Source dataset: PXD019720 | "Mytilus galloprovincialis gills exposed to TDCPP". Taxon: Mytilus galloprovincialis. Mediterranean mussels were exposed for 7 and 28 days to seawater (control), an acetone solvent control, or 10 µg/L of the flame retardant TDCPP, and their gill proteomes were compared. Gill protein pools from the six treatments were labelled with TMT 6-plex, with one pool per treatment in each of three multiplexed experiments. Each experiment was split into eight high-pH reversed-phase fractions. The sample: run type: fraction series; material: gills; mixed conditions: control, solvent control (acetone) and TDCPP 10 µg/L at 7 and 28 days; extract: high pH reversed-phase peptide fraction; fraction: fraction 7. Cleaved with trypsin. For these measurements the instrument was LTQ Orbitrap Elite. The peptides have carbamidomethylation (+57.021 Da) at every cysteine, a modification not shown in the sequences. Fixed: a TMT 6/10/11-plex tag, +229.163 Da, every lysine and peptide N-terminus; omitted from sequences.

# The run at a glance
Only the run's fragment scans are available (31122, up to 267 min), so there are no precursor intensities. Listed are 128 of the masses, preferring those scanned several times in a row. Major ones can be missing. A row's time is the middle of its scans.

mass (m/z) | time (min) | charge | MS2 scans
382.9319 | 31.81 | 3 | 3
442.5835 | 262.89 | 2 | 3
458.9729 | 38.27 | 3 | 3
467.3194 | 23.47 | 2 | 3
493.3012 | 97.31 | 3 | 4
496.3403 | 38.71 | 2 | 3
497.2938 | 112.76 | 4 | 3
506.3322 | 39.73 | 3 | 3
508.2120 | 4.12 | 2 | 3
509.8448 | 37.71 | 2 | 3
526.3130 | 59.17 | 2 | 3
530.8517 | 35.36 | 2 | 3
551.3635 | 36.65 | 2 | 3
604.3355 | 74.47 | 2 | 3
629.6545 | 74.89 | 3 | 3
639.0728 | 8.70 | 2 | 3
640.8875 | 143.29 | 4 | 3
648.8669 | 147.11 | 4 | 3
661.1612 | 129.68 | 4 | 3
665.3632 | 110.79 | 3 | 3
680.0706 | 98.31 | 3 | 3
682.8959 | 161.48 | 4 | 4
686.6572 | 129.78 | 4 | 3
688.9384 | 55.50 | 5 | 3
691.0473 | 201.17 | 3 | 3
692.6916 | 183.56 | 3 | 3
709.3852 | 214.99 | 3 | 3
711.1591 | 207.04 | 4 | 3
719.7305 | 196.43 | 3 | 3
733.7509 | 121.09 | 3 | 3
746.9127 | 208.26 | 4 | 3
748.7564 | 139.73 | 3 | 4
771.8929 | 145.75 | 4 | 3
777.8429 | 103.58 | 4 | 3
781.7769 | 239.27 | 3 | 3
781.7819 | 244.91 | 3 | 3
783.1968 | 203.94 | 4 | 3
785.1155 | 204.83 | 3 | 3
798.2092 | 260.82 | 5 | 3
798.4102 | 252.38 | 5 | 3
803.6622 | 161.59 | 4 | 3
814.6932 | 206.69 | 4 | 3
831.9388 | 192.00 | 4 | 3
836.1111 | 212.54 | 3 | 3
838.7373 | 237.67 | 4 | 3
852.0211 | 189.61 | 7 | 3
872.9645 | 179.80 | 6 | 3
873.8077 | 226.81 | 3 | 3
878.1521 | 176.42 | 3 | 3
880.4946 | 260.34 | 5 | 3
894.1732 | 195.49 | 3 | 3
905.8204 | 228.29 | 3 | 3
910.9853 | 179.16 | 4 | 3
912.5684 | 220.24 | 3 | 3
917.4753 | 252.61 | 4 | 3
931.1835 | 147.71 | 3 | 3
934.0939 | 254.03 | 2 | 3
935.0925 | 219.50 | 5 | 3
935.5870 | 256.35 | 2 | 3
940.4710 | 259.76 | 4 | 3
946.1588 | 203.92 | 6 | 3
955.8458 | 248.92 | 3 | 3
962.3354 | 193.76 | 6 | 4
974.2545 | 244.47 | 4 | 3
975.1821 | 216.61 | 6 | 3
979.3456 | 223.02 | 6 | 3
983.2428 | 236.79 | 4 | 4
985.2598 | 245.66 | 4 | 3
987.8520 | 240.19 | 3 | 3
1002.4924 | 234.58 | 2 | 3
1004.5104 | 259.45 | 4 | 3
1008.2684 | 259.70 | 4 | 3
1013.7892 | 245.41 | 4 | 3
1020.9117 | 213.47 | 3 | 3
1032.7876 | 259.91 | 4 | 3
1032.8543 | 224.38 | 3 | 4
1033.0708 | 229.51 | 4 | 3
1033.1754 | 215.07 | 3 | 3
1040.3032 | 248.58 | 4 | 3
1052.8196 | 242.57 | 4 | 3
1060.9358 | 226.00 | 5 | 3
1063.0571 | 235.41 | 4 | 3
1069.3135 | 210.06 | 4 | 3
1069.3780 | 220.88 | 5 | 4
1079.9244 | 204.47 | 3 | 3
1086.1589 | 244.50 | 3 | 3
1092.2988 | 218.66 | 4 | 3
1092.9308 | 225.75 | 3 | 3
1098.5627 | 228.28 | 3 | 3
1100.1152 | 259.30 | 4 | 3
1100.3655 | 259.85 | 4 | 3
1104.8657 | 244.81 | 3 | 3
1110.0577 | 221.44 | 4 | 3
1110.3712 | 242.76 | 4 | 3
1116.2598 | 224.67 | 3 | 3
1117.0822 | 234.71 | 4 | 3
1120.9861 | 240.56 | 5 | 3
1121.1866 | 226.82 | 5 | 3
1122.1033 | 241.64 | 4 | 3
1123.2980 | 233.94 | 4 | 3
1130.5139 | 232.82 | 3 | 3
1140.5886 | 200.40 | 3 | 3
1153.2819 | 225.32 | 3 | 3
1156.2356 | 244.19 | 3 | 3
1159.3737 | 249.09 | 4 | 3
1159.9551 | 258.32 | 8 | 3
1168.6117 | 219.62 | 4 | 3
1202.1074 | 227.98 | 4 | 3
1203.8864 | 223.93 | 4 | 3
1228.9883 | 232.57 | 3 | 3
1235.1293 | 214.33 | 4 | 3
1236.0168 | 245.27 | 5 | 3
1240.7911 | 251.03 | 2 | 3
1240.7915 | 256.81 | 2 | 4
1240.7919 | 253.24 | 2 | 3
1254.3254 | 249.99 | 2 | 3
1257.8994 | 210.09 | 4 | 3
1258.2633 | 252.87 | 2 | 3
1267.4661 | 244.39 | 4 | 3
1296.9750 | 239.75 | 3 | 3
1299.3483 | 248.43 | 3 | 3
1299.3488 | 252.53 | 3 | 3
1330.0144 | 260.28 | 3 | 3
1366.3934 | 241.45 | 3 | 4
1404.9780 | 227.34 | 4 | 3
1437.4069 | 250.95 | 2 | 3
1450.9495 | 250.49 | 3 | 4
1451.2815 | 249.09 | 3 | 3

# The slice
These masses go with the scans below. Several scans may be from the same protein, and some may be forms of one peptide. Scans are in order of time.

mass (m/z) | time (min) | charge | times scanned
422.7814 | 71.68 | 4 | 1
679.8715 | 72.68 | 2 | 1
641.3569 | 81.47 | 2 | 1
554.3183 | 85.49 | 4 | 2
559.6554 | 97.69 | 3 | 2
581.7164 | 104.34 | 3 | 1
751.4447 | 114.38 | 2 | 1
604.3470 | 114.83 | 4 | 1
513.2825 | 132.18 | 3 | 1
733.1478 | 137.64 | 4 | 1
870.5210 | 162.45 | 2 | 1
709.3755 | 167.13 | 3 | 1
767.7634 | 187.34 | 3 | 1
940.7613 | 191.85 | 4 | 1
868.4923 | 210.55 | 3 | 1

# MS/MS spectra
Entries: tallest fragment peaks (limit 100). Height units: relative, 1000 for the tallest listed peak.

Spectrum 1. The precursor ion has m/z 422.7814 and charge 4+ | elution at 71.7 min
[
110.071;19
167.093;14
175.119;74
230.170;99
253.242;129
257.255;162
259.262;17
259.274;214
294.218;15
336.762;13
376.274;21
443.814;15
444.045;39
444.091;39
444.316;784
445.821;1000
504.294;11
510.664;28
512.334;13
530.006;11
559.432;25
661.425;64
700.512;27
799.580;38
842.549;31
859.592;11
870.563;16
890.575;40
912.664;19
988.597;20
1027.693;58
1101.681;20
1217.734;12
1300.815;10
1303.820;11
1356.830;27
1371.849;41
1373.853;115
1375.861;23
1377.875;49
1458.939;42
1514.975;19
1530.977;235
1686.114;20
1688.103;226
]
Peptide call: KIVLDKER (90%)
Peak assignments: 175.119 -> y1; 661.425 -> y3; 988.597 -> y6; 1101.681 -> y7; 294.218 -> b1^2; 700.512 -> b2; 799.580 -> b3; 912.664 -> b4; 1027.693 -> b5; 559.432 -> a1; 1688.103 -> precursor; 230.170 -> tag ion

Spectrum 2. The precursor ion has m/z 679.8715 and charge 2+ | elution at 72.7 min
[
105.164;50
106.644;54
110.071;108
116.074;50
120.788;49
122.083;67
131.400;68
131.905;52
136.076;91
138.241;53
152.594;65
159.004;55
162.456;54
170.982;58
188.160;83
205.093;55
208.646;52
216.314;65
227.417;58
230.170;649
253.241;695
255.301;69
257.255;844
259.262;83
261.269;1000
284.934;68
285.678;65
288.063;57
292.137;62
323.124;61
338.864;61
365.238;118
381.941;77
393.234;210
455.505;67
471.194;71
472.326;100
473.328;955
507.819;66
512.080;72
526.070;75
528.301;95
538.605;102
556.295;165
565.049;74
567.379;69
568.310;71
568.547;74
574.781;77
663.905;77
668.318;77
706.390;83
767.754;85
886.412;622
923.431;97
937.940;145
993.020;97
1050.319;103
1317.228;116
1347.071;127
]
Peptide call: YYASGDPK (80%); something unlisted (20%)
Peak assignments: 473.328 -> y2; 393.234 -> b1; 556.295 -> b2; 886.412 -> b6; 365.238 -> a1; 528.301 -> a2; 136.076 -> imm(Y); 230.170 -> tag ion

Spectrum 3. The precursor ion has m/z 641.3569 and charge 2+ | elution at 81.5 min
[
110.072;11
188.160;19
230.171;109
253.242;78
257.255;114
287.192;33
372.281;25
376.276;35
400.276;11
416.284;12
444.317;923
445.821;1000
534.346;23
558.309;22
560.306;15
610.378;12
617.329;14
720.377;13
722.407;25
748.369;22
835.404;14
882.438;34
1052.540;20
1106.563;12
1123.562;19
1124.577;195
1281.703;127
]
Peptide call: GICGMSAK (90%)
Peak assignments: 376.276 -> y1; 534.346 -> y3; 722.407 -> y5; 882.438 -> y6; 287.192 -> b1; 400.276 -> b2; 560.306 -> b3; 617.329 -> b4; 748.369 -> b5; 835.404 -> b6; 372.281 -> a2; 720.377 -> a5; 1281.703 -> precursor; 230.171 -> tag ion

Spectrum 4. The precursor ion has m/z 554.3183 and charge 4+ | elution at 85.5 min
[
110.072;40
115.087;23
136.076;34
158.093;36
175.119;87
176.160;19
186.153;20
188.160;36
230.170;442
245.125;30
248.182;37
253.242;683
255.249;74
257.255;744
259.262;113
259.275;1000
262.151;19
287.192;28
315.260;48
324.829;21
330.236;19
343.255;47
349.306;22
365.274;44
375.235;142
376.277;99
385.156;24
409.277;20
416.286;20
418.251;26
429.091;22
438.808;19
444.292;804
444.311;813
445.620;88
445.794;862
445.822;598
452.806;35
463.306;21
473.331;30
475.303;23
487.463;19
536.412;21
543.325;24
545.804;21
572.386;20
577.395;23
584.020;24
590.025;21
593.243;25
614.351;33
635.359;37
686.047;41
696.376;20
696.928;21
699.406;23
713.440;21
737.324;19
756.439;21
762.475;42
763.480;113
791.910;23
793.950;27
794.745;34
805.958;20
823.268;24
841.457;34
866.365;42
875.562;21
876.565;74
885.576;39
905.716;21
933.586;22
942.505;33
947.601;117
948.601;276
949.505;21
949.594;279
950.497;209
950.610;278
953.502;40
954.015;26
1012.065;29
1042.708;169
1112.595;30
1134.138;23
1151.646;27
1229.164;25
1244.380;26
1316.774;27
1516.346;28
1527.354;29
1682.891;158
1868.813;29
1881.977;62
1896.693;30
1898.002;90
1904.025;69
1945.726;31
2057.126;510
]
Peptide call: GKLFSKESCDISR (90%)
Peak assignments: 175.119 -> y1; 262.151 -> y2; 375.235 -> y3; 737.324 -> y6; 866.365 -> y7; 287.192 -> b1; 452.806 -> b4^2; 158.093 -> y1-NH3; 245.125 -> y2-NH3; 444.292 -> b4-NH3^2; 1012.065 -> b12-NH3^2; 230.170 -> tag ion

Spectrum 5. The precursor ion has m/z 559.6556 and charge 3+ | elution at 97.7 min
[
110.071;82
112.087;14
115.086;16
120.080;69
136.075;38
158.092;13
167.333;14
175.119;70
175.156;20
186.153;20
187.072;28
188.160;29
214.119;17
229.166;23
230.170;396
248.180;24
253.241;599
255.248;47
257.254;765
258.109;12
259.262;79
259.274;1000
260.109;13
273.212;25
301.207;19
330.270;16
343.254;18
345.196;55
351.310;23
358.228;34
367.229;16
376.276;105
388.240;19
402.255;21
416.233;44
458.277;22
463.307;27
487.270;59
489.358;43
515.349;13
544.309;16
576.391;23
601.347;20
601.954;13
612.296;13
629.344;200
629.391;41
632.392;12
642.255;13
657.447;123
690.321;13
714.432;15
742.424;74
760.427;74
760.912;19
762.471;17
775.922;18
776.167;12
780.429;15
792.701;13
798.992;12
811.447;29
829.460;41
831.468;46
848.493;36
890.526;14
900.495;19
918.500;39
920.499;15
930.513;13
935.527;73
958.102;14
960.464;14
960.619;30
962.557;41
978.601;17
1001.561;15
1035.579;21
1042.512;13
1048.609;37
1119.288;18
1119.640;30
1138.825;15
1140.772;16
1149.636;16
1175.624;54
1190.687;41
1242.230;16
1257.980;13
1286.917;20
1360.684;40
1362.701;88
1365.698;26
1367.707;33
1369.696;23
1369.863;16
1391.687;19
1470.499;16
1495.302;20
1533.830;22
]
Peptide call: DAAAALSAMNKR (99%)
Peak assignments: 175.119 -> y1; 848.493 -> y5; 935.527 -> y6; 1048.609 -> y7; 1119.640 -> y8; 1190.687 -> y9; 345.196 -> b1; 416.233 -> b2; 487.270 -> b3; 629.344 -> b5; 742.424 -> b6; 829.460 -> b7; 900.495 -> b8; 158.092 -> y1-NH3; 515.349 -> y2-NH3; 629.391 -> y3-NH3; 760.427 -> y4-NH3; 831.468 -> y5-NH3; 918.500 -> y6-NH3; 811.447 -> b7-H2O; 388.240 -> a2; 601.347 -> a5; 714.432 -> a6; 112.087 -> imm(R-NH3); 230.170 -> tag ion

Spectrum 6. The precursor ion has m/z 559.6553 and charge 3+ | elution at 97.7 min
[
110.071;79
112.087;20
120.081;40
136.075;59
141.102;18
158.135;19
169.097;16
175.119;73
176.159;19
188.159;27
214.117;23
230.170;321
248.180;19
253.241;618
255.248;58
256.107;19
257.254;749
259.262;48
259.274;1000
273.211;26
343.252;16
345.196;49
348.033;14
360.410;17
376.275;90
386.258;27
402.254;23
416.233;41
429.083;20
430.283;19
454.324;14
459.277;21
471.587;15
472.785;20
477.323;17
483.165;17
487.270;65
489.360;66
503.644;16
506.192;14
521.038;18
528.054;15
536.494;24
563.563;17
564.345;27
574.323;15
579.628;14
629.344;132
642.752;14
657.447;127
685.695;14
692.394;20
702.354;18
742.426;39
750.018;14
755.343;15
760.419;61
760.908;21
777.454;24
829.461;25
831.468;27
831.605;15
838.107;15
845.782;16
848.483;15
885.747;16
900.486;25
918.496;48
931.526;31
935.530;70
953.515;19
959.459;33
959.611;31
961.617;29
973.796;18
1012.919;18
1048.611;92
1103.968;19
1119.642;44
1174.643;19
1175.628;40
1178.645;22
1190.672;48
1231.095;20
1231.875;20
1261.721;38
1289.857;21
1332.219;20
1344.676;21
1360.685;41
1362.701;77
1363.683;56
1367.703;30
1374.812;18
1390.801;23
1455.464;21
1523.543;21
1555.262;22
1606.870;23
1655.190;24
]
Same precursor as scan 5 and at about the same time. The peaks in common include scan 5's b6, b7, b8, y1, y6, y7, y8 and y9.
Peptide call: DAAAALSAMNKR (99%)
Peak assignments: 175.119 -> y1; 777.454 -> y4; 935.530 -> y6; 1048.611 -> y7; 1119.642 -> y8; 1190.672 -> y9; 1261.721 -> y10; 345.196 -> b1; 416.233 -> b2; 487.270 -> b3; 629.344 -> b5; 742.426 -> b6; 829.461 -> b7; 900.486 -> b8; 831.468 -> y5-NH3; 918.496 -> y6-NH3; 459.277 -> a3; 112.087 -> imm(R-NH3); 230.170 -> tag ion

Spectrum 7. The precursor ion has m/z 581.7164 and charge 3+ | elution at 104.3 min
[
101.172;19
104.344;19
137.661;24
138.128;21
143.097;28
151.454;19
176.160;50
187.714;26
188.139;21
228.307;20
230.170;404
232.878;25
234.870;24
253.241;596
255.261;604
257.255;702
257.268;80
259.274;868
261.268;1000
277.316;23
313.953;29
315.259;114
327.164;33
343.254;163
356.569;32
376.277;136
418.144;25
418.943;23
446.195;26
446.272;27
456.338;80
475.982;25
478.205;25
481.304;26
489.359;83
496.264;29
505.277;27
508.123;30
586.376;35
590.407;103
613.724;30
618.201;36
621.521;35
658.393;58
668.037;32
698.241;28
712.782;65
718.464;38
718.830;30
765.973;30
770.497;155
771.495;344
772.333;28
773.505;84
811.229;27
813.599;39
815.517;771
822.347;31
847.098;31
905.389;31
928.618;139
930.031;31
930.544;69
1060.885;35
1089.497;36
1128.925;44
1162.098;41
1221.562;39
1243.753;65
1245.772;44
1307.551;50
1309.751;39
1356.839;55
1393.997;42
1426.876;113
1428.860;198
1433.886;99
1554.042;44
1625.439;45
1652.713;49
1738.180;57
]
Peptide call: IIKDPQTLK (99%)
Peak assignments: 376.277 -> y1; 489.359 -> y2; 590.407 -> y3; 718.464 -> y4; 815.517 -> y5; 930.544 -> y6; 343.254 -> b1; 456.338 -> b2; 813.599 -> b3; 928.618 -> b4; 315.259 -> a1; 230.170 -> tag ion

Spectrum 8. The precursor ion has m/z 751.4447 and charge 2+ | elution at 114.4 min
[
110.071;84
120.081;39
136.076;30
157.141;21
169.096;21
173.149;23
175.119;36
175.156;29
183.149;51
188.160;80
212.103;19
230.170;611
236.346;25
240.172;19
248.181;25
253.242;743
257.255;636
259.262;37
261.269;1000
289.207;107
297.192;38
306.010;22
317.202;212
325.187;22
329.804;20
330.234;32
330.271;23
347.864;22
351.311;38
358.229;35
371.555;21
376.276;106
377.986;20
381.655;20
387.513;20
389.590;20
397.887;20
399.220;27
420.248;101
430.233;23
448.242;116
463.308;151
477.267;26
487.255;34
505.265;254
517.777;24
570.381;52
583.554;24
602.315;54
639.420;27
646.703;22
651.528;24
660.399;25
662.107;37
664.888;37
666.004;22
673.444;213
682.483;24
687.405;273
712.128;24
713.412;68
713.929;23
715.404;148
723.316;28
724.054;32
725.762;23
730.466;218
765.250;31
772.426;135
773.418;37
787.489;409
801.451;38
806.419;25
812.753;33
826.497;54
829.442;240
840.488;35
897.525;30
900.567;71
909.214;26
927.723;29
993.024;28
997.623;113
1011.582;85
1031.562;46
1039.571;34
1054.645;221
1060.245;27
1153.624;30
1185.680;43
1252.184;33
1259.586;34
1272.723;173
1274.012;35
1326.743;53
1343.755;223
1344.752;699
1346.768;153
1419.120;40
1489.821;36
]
Peptide call: SMGPIGGPISK (99%)
Peak assignments: 376.276 -> y1; 463.308 -> y2; 673.444 -> y4; 730.466 -> y5; 787.489 -> y6; 900.567 -> y7; 997.623 -> y8; 1054.645 -> y9; 1185.680 -> y10; 317.202 -> b1; 448.242 -> b2; 505.265 -> b3; 602.315 -> b4; 715.404 -> b5; 772.426 -> b6; 829.442 -> b7; 1039.571 -> b9; 430.233 -> b2-H2O; 487.255 -> b3-H2O; 289.207 -> a1; 420.248 -> a2; 477.267 -> a3; 687.405 -> a5; 801.451 -> a7; 1011.582 -> a9; 212.103 -> int GGP; 325.187 -> int GPIG; 230.170 -> tag ion

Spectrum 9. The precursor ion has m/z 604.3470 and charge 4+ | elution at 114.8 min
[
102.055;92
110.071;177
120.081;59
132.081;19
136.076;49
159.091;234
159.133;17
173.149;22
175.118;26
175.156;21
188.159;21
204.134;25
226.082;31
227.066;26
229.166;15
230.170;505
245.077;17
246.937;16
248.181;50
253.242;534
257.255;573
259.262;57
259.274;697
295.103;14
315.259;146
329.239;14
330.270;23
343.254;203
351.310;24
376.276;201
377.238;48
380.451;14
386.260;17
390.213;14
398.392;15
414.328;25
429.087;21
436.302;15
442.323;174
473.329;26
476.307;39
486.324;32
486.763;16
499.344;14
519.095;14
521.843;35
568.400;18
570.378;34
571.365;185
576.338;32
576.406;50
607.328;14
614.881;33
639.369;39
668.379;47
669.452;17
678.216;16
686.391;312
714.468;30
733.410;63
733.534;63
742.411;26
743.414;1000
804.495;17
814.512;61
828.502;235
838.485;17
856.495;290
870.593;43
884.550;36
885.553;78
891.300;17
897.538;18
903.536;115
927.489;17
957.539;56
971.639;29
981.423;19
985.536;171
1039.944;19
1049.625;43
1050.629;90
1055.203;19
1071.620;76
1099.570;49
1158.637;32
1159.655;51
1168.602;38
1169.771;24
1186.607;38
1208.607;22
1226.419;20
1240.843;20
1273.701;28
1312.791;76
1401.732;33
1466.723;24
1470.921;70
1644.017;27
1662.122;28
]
Peptide call: LVEDGLENSWATHKK (99%)
Peak assignments: 376.276 -> y1; 733.534 -> y2; 870.593 -> y3; 971.639 -> y4; 486.324 -> y4^2; 521.843 -> y5^2; 614.881 -> y6^2; 343.254 -> b1; 442.323 -> b2; 571.365 -> b3; 686.391 -> b4; 743.414 -> b5; 856.495 -> b6; 985.536 -> b7; 1186.607 -> b9; 668.379 -> b4-H2O; 838.485 -> b6-H2O; 1168.602 -> b9-H2O; 315.259 -> a1; 414.328 -> a2; 828.502 -> a6; 957.539 -> a7; 227.066 -> int ED-H2O; 245.077 -> int ED; 102.055 -> imm(E); 110.071 -> imm(H); 159.091 -> imm(W); 230.170 -> tag ion

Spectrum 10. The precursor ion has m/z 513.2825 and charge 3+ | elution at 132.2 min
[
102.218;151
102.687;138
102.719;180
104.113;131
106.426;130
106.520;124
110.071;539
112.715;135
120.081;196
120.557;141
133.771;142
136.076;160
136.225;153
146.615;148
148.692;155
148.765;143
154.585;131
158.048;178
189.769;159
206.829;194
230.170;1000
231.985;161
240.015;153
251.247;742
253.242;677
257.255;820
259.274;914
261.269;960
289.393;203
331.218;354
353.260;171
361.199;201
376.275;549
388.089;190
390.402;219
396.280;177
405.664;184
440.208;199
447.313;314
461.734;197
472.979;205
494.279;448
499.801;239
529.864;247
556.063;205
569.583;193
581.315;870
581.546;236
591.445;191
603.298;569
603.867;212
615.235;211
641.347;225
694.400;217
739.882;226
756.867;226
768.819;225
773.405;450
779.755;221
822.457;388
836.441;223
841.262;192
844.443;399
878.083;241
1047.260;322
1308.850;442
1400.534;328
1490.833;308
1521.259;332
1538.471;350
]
Peptide call: TYSIAGINQWR (99%)
Peak assignments: 361.199 -> y2; 603.298 -> y4; 773.405 -> y6; 844.443 -> y7; 331.218 -> b1; 494.279 -> b2; 581.315 -> b3; 694.400 -> b4; 822.457 -> b6; 136.076 -> imm(Y); 230.170 -> tag ion

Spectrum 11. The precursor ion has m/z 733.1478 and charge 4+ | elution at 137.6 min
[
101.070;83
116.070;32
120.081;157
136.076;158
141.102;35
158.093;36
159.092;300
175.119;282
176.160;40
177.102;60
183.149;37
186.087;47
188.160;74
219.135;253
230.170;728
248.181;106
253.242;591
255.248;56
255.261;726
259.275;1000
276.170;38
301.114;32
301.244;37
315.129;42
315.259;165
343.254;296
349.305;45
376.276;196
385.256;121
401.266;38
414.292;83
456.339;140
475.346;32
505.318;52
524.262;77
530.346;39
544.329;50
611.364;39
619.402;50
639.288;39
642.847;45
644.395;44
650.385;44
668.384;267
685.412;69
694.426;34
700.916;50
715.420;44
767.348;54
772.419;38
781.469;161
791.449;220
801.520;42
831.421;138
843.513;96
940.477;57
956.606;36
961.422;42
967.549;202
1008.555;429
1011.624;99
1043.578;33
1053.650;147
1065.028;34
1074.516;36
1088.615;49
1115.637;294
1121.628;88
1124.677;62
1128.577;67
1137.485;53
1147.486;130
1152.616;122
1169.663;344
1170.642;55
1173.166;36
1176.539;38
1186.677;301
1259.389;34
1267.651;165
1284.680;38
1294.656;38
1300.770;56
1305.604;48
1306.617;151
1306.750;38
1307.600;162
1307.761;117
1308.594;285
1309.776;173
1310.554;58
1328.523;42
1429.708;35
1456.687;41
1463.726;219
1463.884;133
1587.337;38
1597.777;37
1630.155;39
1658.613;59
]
Peptide call: KVDAENAIQSMN[Deamidated]GQWLGSRPIR (85%); something unlisted (15%)
Peak assignments: 175.119 -> y1; 385.256 -> y3; 685.412 -> y6; 1169.663 -> y10; 1284.680 -> y11; 642.847 -> y11^2; 1065.028 -> y19^2; 801.520 -> b3; 401.266 -> b3^2; 1115.637 -> b6; 1186.677 -> b7; 650.385 -> b8^2; 158.093 -> y1-NH3; 611.364 -> y5-NH3; 668.384 -> y6-NH3; 781.469 -> y7-NH3; 967.549 -> y8-NH3; 1152.616 -> y10-NH3; 1267.651 -> y11-NH3; 301.114 -> int N[Deamidated]GQ; 315.129 -> int AEN; 101.070 -> imm(Q); 159.092 -> imm(W); 230.170 -> tag ion

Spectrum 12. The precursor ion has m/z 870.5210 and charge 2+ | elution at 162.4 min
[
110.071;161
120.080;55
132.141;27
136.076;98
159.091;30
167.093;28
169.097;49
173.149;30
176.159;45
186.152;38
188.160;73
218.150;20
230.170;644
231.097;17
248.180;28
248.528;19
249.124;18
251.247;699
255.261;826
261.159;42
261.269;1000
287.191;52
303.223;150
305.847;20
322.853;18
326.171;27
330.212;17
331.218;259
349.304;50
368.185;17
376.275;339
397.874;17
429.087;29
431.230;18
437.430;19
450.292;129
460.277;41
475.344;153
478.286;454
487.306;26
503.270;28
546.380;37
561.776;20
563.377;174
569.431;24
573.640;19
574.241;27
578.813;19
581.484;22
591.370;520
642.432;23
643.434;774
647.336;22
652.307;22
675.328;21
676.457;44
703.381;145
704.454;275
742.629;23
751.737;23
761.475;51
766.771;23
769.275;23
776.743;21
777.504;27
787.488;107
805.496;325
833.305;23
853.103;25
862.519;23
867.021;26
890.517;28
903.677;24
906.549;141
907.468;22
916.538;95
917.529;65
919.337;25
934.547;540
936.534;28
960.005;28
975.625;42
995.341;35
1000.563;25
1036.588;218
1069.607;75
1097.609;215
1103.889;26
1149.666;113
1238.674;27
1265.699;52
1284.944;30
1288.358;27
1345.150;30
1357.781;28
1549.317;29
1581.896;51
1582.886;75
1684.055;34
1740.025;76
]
Peptide call: TFLLTEYPAVK (99%)
Peak assignments: 376.275 -> y1; 475.344 -> y2; 546.380 -> y3; 643.434 -> y4; 1036.588 -> y7; 1149.666 -> y8; 331.218 -> b1; 478.286 -> b2; 591.370 -> b3; 704.454 -> b4; 805.496 -> b5; 934.547 -> b6; 1097.609 -> b7; 1265.699 -> b9; 917.529 -> y6-H2O; 460.277 -> b2-H2O; 787.488 -> b5-H2O; 916.538 -> b6-H2O; 303.223 -> a1; 450.292 -> a2; 563.377 -> a3; 676.457 -> a4; 777.504 -> a5; 906.549 -> a6; 1069.607 -> a7; 1740.025 -> precursor; 169.097 -> int PA; 231.097 -> int TE; 261.159 -> int FL; 431.230 -> int YPAV; 120.080 -> imm(F); 136.076 -> imm(Y); 230.170 -> tag ion

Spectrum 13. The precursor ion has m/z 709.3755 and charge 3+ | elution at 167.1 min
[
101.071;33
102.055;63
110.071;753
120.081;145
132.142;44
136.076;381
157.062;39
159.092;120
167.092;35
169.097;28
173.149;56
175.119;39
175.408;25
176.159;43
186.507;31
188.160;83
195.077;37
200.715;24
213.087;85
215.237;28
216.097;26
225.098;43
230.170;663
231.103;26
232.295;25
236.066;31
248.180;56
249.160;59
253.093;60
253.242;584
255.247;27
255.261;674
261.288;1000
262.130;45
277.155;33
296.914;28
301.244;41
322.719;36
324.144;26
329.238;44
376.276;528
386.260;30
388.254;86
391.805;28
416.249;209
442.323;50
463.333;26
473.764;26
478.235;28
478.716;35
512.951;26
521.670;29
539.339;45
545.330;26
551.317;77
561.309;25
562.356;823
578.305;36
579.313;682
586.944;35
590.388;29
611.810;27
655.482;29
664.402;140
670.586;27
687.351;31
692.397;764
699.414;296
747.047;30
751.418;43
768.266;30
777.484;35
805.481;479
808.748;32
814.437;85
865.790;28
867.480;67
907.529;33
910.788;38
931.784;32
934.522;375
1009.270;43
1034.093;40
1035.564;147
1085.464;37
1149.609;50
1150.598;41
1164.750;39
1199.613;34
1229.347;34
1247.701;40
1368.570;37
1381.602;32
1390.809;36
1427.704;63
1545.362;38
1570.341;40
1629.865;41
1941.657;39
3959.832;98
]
Peptide call: WYILETNYDHWK (99%)
Peak assignments: 376.276 -> y1; 562.356 -> y2; 699.414 -> y3; 814.437 -> y4; 416.249 -> b1; 579.313 -> b2; 692.397 -> b3; 805.481 -> b4; 934.522 -> b5; 1035.564 -> b6; 1149.609 -> b7; 1427.704 -> b9; 545.330 -> y2-NH3; 388.254 -> a1; 551.317 -> a2; 664.402 -> a3; 777.484 -> a4; 216.097 -> int TN; 225.098 -> int DH-CO; 249.160 -> int YI-CO; 253.093 -> int DH; 277.155 -> int YI; 324.144 -> int HW; 102.055 -> imm(E); 110.071 -> imm(H); 136.076 -> imm(Y); 159.092 -> imm(W); 230.170 -> tag ion

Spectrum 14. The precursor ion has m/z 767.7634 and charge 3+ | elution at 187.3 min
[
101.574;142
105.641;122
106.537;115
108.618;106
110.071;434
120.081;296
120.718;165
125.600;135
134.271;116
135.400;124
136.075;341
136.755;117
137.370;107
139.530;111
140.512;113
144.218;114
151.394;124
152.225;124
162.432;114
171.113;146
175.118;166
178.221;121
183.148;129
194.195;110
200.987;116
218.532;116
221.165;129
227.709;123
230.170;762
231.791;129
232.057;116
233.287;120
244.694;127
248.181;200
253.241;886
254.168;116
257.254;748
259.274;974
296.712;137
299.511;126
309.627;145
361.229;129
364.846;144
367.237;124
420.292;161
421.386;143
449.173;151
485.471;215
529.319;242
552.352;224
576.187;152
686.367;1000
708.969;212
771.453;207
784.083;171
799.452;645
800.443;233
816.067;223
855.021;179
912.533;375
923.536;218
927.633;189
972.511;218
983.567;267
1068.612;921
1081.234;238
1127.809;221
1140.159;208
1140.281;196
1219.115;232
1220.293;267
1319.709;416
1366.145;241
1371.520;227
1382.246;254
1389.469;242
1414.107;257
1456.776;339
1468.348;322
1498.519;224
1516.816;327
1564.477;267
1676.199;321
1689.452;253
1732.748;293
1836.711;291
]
Peptide call: ENGVGILAYSPLQQGLLSGR (90%)
Peak assignments: 175.118 -> y1; 1068.612 -> y10; 686.367 -> b5; 799.452 -> b6; 912.533 -> b7; 983.567 -> b8; 771.453 -> a6; 136.075 -> imm(Y); 230.170 -> tag ion

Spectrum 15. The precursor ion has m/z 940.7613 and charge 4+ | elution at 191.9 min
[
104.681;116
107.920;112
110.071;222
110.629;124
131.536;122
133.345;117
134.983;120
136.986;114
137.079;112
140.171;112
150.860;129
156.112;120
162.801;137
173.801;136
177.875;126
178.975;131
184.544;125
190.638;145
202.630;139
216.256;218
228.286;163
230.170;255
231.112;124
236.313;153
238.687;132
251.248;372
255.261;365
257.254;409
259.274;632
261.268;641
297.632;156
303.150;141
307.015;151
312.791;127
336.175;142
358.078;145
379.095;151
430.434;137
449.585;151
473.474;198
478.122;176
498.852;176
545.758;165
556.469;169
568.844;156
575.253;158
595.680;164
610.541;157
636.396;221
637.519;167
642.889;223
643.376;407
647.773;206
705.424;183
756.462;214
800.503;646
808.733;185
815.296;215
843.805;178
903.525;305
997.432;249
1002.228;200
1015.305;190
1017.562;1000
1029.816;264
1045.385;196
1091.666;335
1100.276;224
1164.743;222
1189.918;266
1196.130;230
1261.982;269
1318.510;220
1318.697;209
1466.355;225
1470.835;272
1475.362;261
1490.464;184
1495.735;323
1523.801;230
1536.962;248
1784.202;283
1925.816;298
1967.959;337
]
Peptide call: unknown

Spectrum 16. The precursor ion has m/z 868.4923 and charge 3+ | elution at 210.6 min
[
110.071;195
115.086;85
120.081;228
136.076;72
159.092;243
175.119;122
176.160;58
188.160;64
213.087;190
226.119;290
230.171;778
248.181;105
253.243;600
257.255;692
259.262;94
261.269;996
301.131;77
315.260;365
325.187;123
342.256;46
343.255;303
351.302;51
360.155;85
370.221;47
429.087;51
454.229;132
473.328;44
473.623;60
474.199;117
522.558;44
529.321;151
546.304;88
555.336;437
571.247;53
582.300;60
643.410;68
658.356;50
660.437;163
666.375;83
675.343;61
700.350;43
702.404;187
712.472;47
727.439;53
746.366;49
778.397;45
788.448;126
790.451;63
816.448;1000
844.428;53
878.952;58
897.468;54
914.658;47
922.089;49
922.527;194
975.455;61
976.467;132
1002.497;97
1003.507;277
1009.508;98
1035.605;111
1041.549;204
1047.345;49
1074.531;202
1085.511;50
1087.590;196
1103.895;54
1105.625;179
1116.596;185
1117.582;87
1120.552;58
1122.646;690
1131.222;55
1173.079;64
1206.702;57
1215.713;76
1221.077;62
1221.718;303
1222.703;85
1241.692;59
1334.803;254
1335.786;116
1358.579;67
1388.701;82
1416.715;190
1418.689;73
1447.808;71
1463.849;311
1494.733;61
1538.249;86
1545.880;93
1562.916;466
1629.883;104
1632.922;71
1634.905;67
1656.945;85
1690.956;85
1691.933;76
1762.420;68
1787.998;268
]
Peptide call: LPDFNPQVELVSLFDQKR (99%)
Peak assignments: 175.119 -> y1; 660.437 -> y3; 922.527 -> y5; 1122.646 -> y7; 1221.718 -> y8; 1334.803 -> y9; 1463.849 -> y10; 1562.916 -> y11; 1690.956 -> y12; 343.255 -> b1; 555.336 -> b3; 702.404 -> b4; 816.448 -> b5; 1041.549 -> b7; 643.410 -> y3-NH3; 1105.625 -> y7-NH3; 1545.880 -> y11-NH3; 315.260 -> a1; 788.448 -> a5; 325.187 -> int PQV; 360.155 -> int PDF; 454.229 -> int PQVE; 474.199 -> int PDFN; 120.081 -> imm(F); 230.171 -> tag ion

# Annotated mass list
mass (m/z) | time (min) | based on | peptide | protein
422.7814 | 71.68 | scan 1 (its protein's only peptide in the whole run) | KIVLDKER | Actin (A0A8B6ERQ9) (rests on one peptide)
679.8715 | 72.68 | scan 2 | YYASGDPK (uncertain) | C2 domain-containing protein (A0A8B6FZ76), if the peptide is right
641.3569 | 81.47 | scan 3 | GICGMSAK | Fibrinogen C-terminal domain-containing protein (A0A8B6G1U4)
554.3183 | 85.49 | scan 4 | GKLFSKESCDISR | NADP-dependent oxidoreductase domain-containing protein (A0A8B6GIM7)
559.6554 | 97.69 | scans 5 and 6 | DAAAALSAMNKR | Nucleolysin TIA-1/TIAR (A0A8B6E3L4)
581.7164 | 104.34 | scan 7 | IIKDPQTLK | Nucleolysin TIA-1/TIAR (A0A8B6E3L4)
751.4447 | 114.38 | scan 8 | SMGPIGGPISK | Phosphoenolpyruvate carboxykinase (G5D8W7)
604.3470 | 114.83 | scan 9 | LVEDGLENSWATHKK | Alanine--glyoxylate aminotransferase (A0A8B6DK82)
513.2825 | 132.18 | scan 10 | TYSIAGINQWR | C2 domain-containing protein (A0A8B6FZ76)
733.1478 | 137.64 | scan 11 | KVDAENAIQSMN[Deamidated]GQWLGSRPIR | Nucleolysin TIA-1/TIAR (A0A8B6E3L4)
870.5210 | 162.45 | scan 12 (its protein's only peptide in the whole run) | TFLLTEYPAVK | Uncharacterized protein (A0A8B6DTP8) (rests on one peptide)
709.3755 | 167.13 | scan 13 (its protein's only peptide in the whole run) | WYILETNYDHWK | Acid ceramidase (A0A8B6D4D9) (rests on one peptide)
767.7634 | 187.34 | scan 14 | ENGVGILAYSPLQQGLLSGR | NADP-dependent oxidoreductase domain-containing protein (A0A8B6GIM7)
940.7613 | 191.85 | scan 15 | not assigned | -
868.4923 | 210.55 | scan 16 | LPDFNPQVELVSLFDQKR | C2 domain-containing protein (A0A8B6FZ76)

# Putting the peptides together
- Scans 4 and 14: 2 peptides of NADP-dependent oxidoreductase domain-containing protein (MGAL_10B014845, A0A8B6GIM7). These scans cover residues 20-39 and 53-65 of its 162 residues.
- Scans 5, 6, 7 and 11: 3 peptides of Nucleolysin TIA-1/TIAR (MGAL_10B070940, A0A8B6E3L4). These scans cover residues 71-82, 140-148 and 160-181 of its 433 residues.
- Scans 10 and 16: 2 peptides of C2 domain-containing protein (MGAL_10B067015, A0A8B6FZ76). These scans cover residues 1041-1051 and 1308-1325 of its 1446 residues. Scan 2 may belong here too.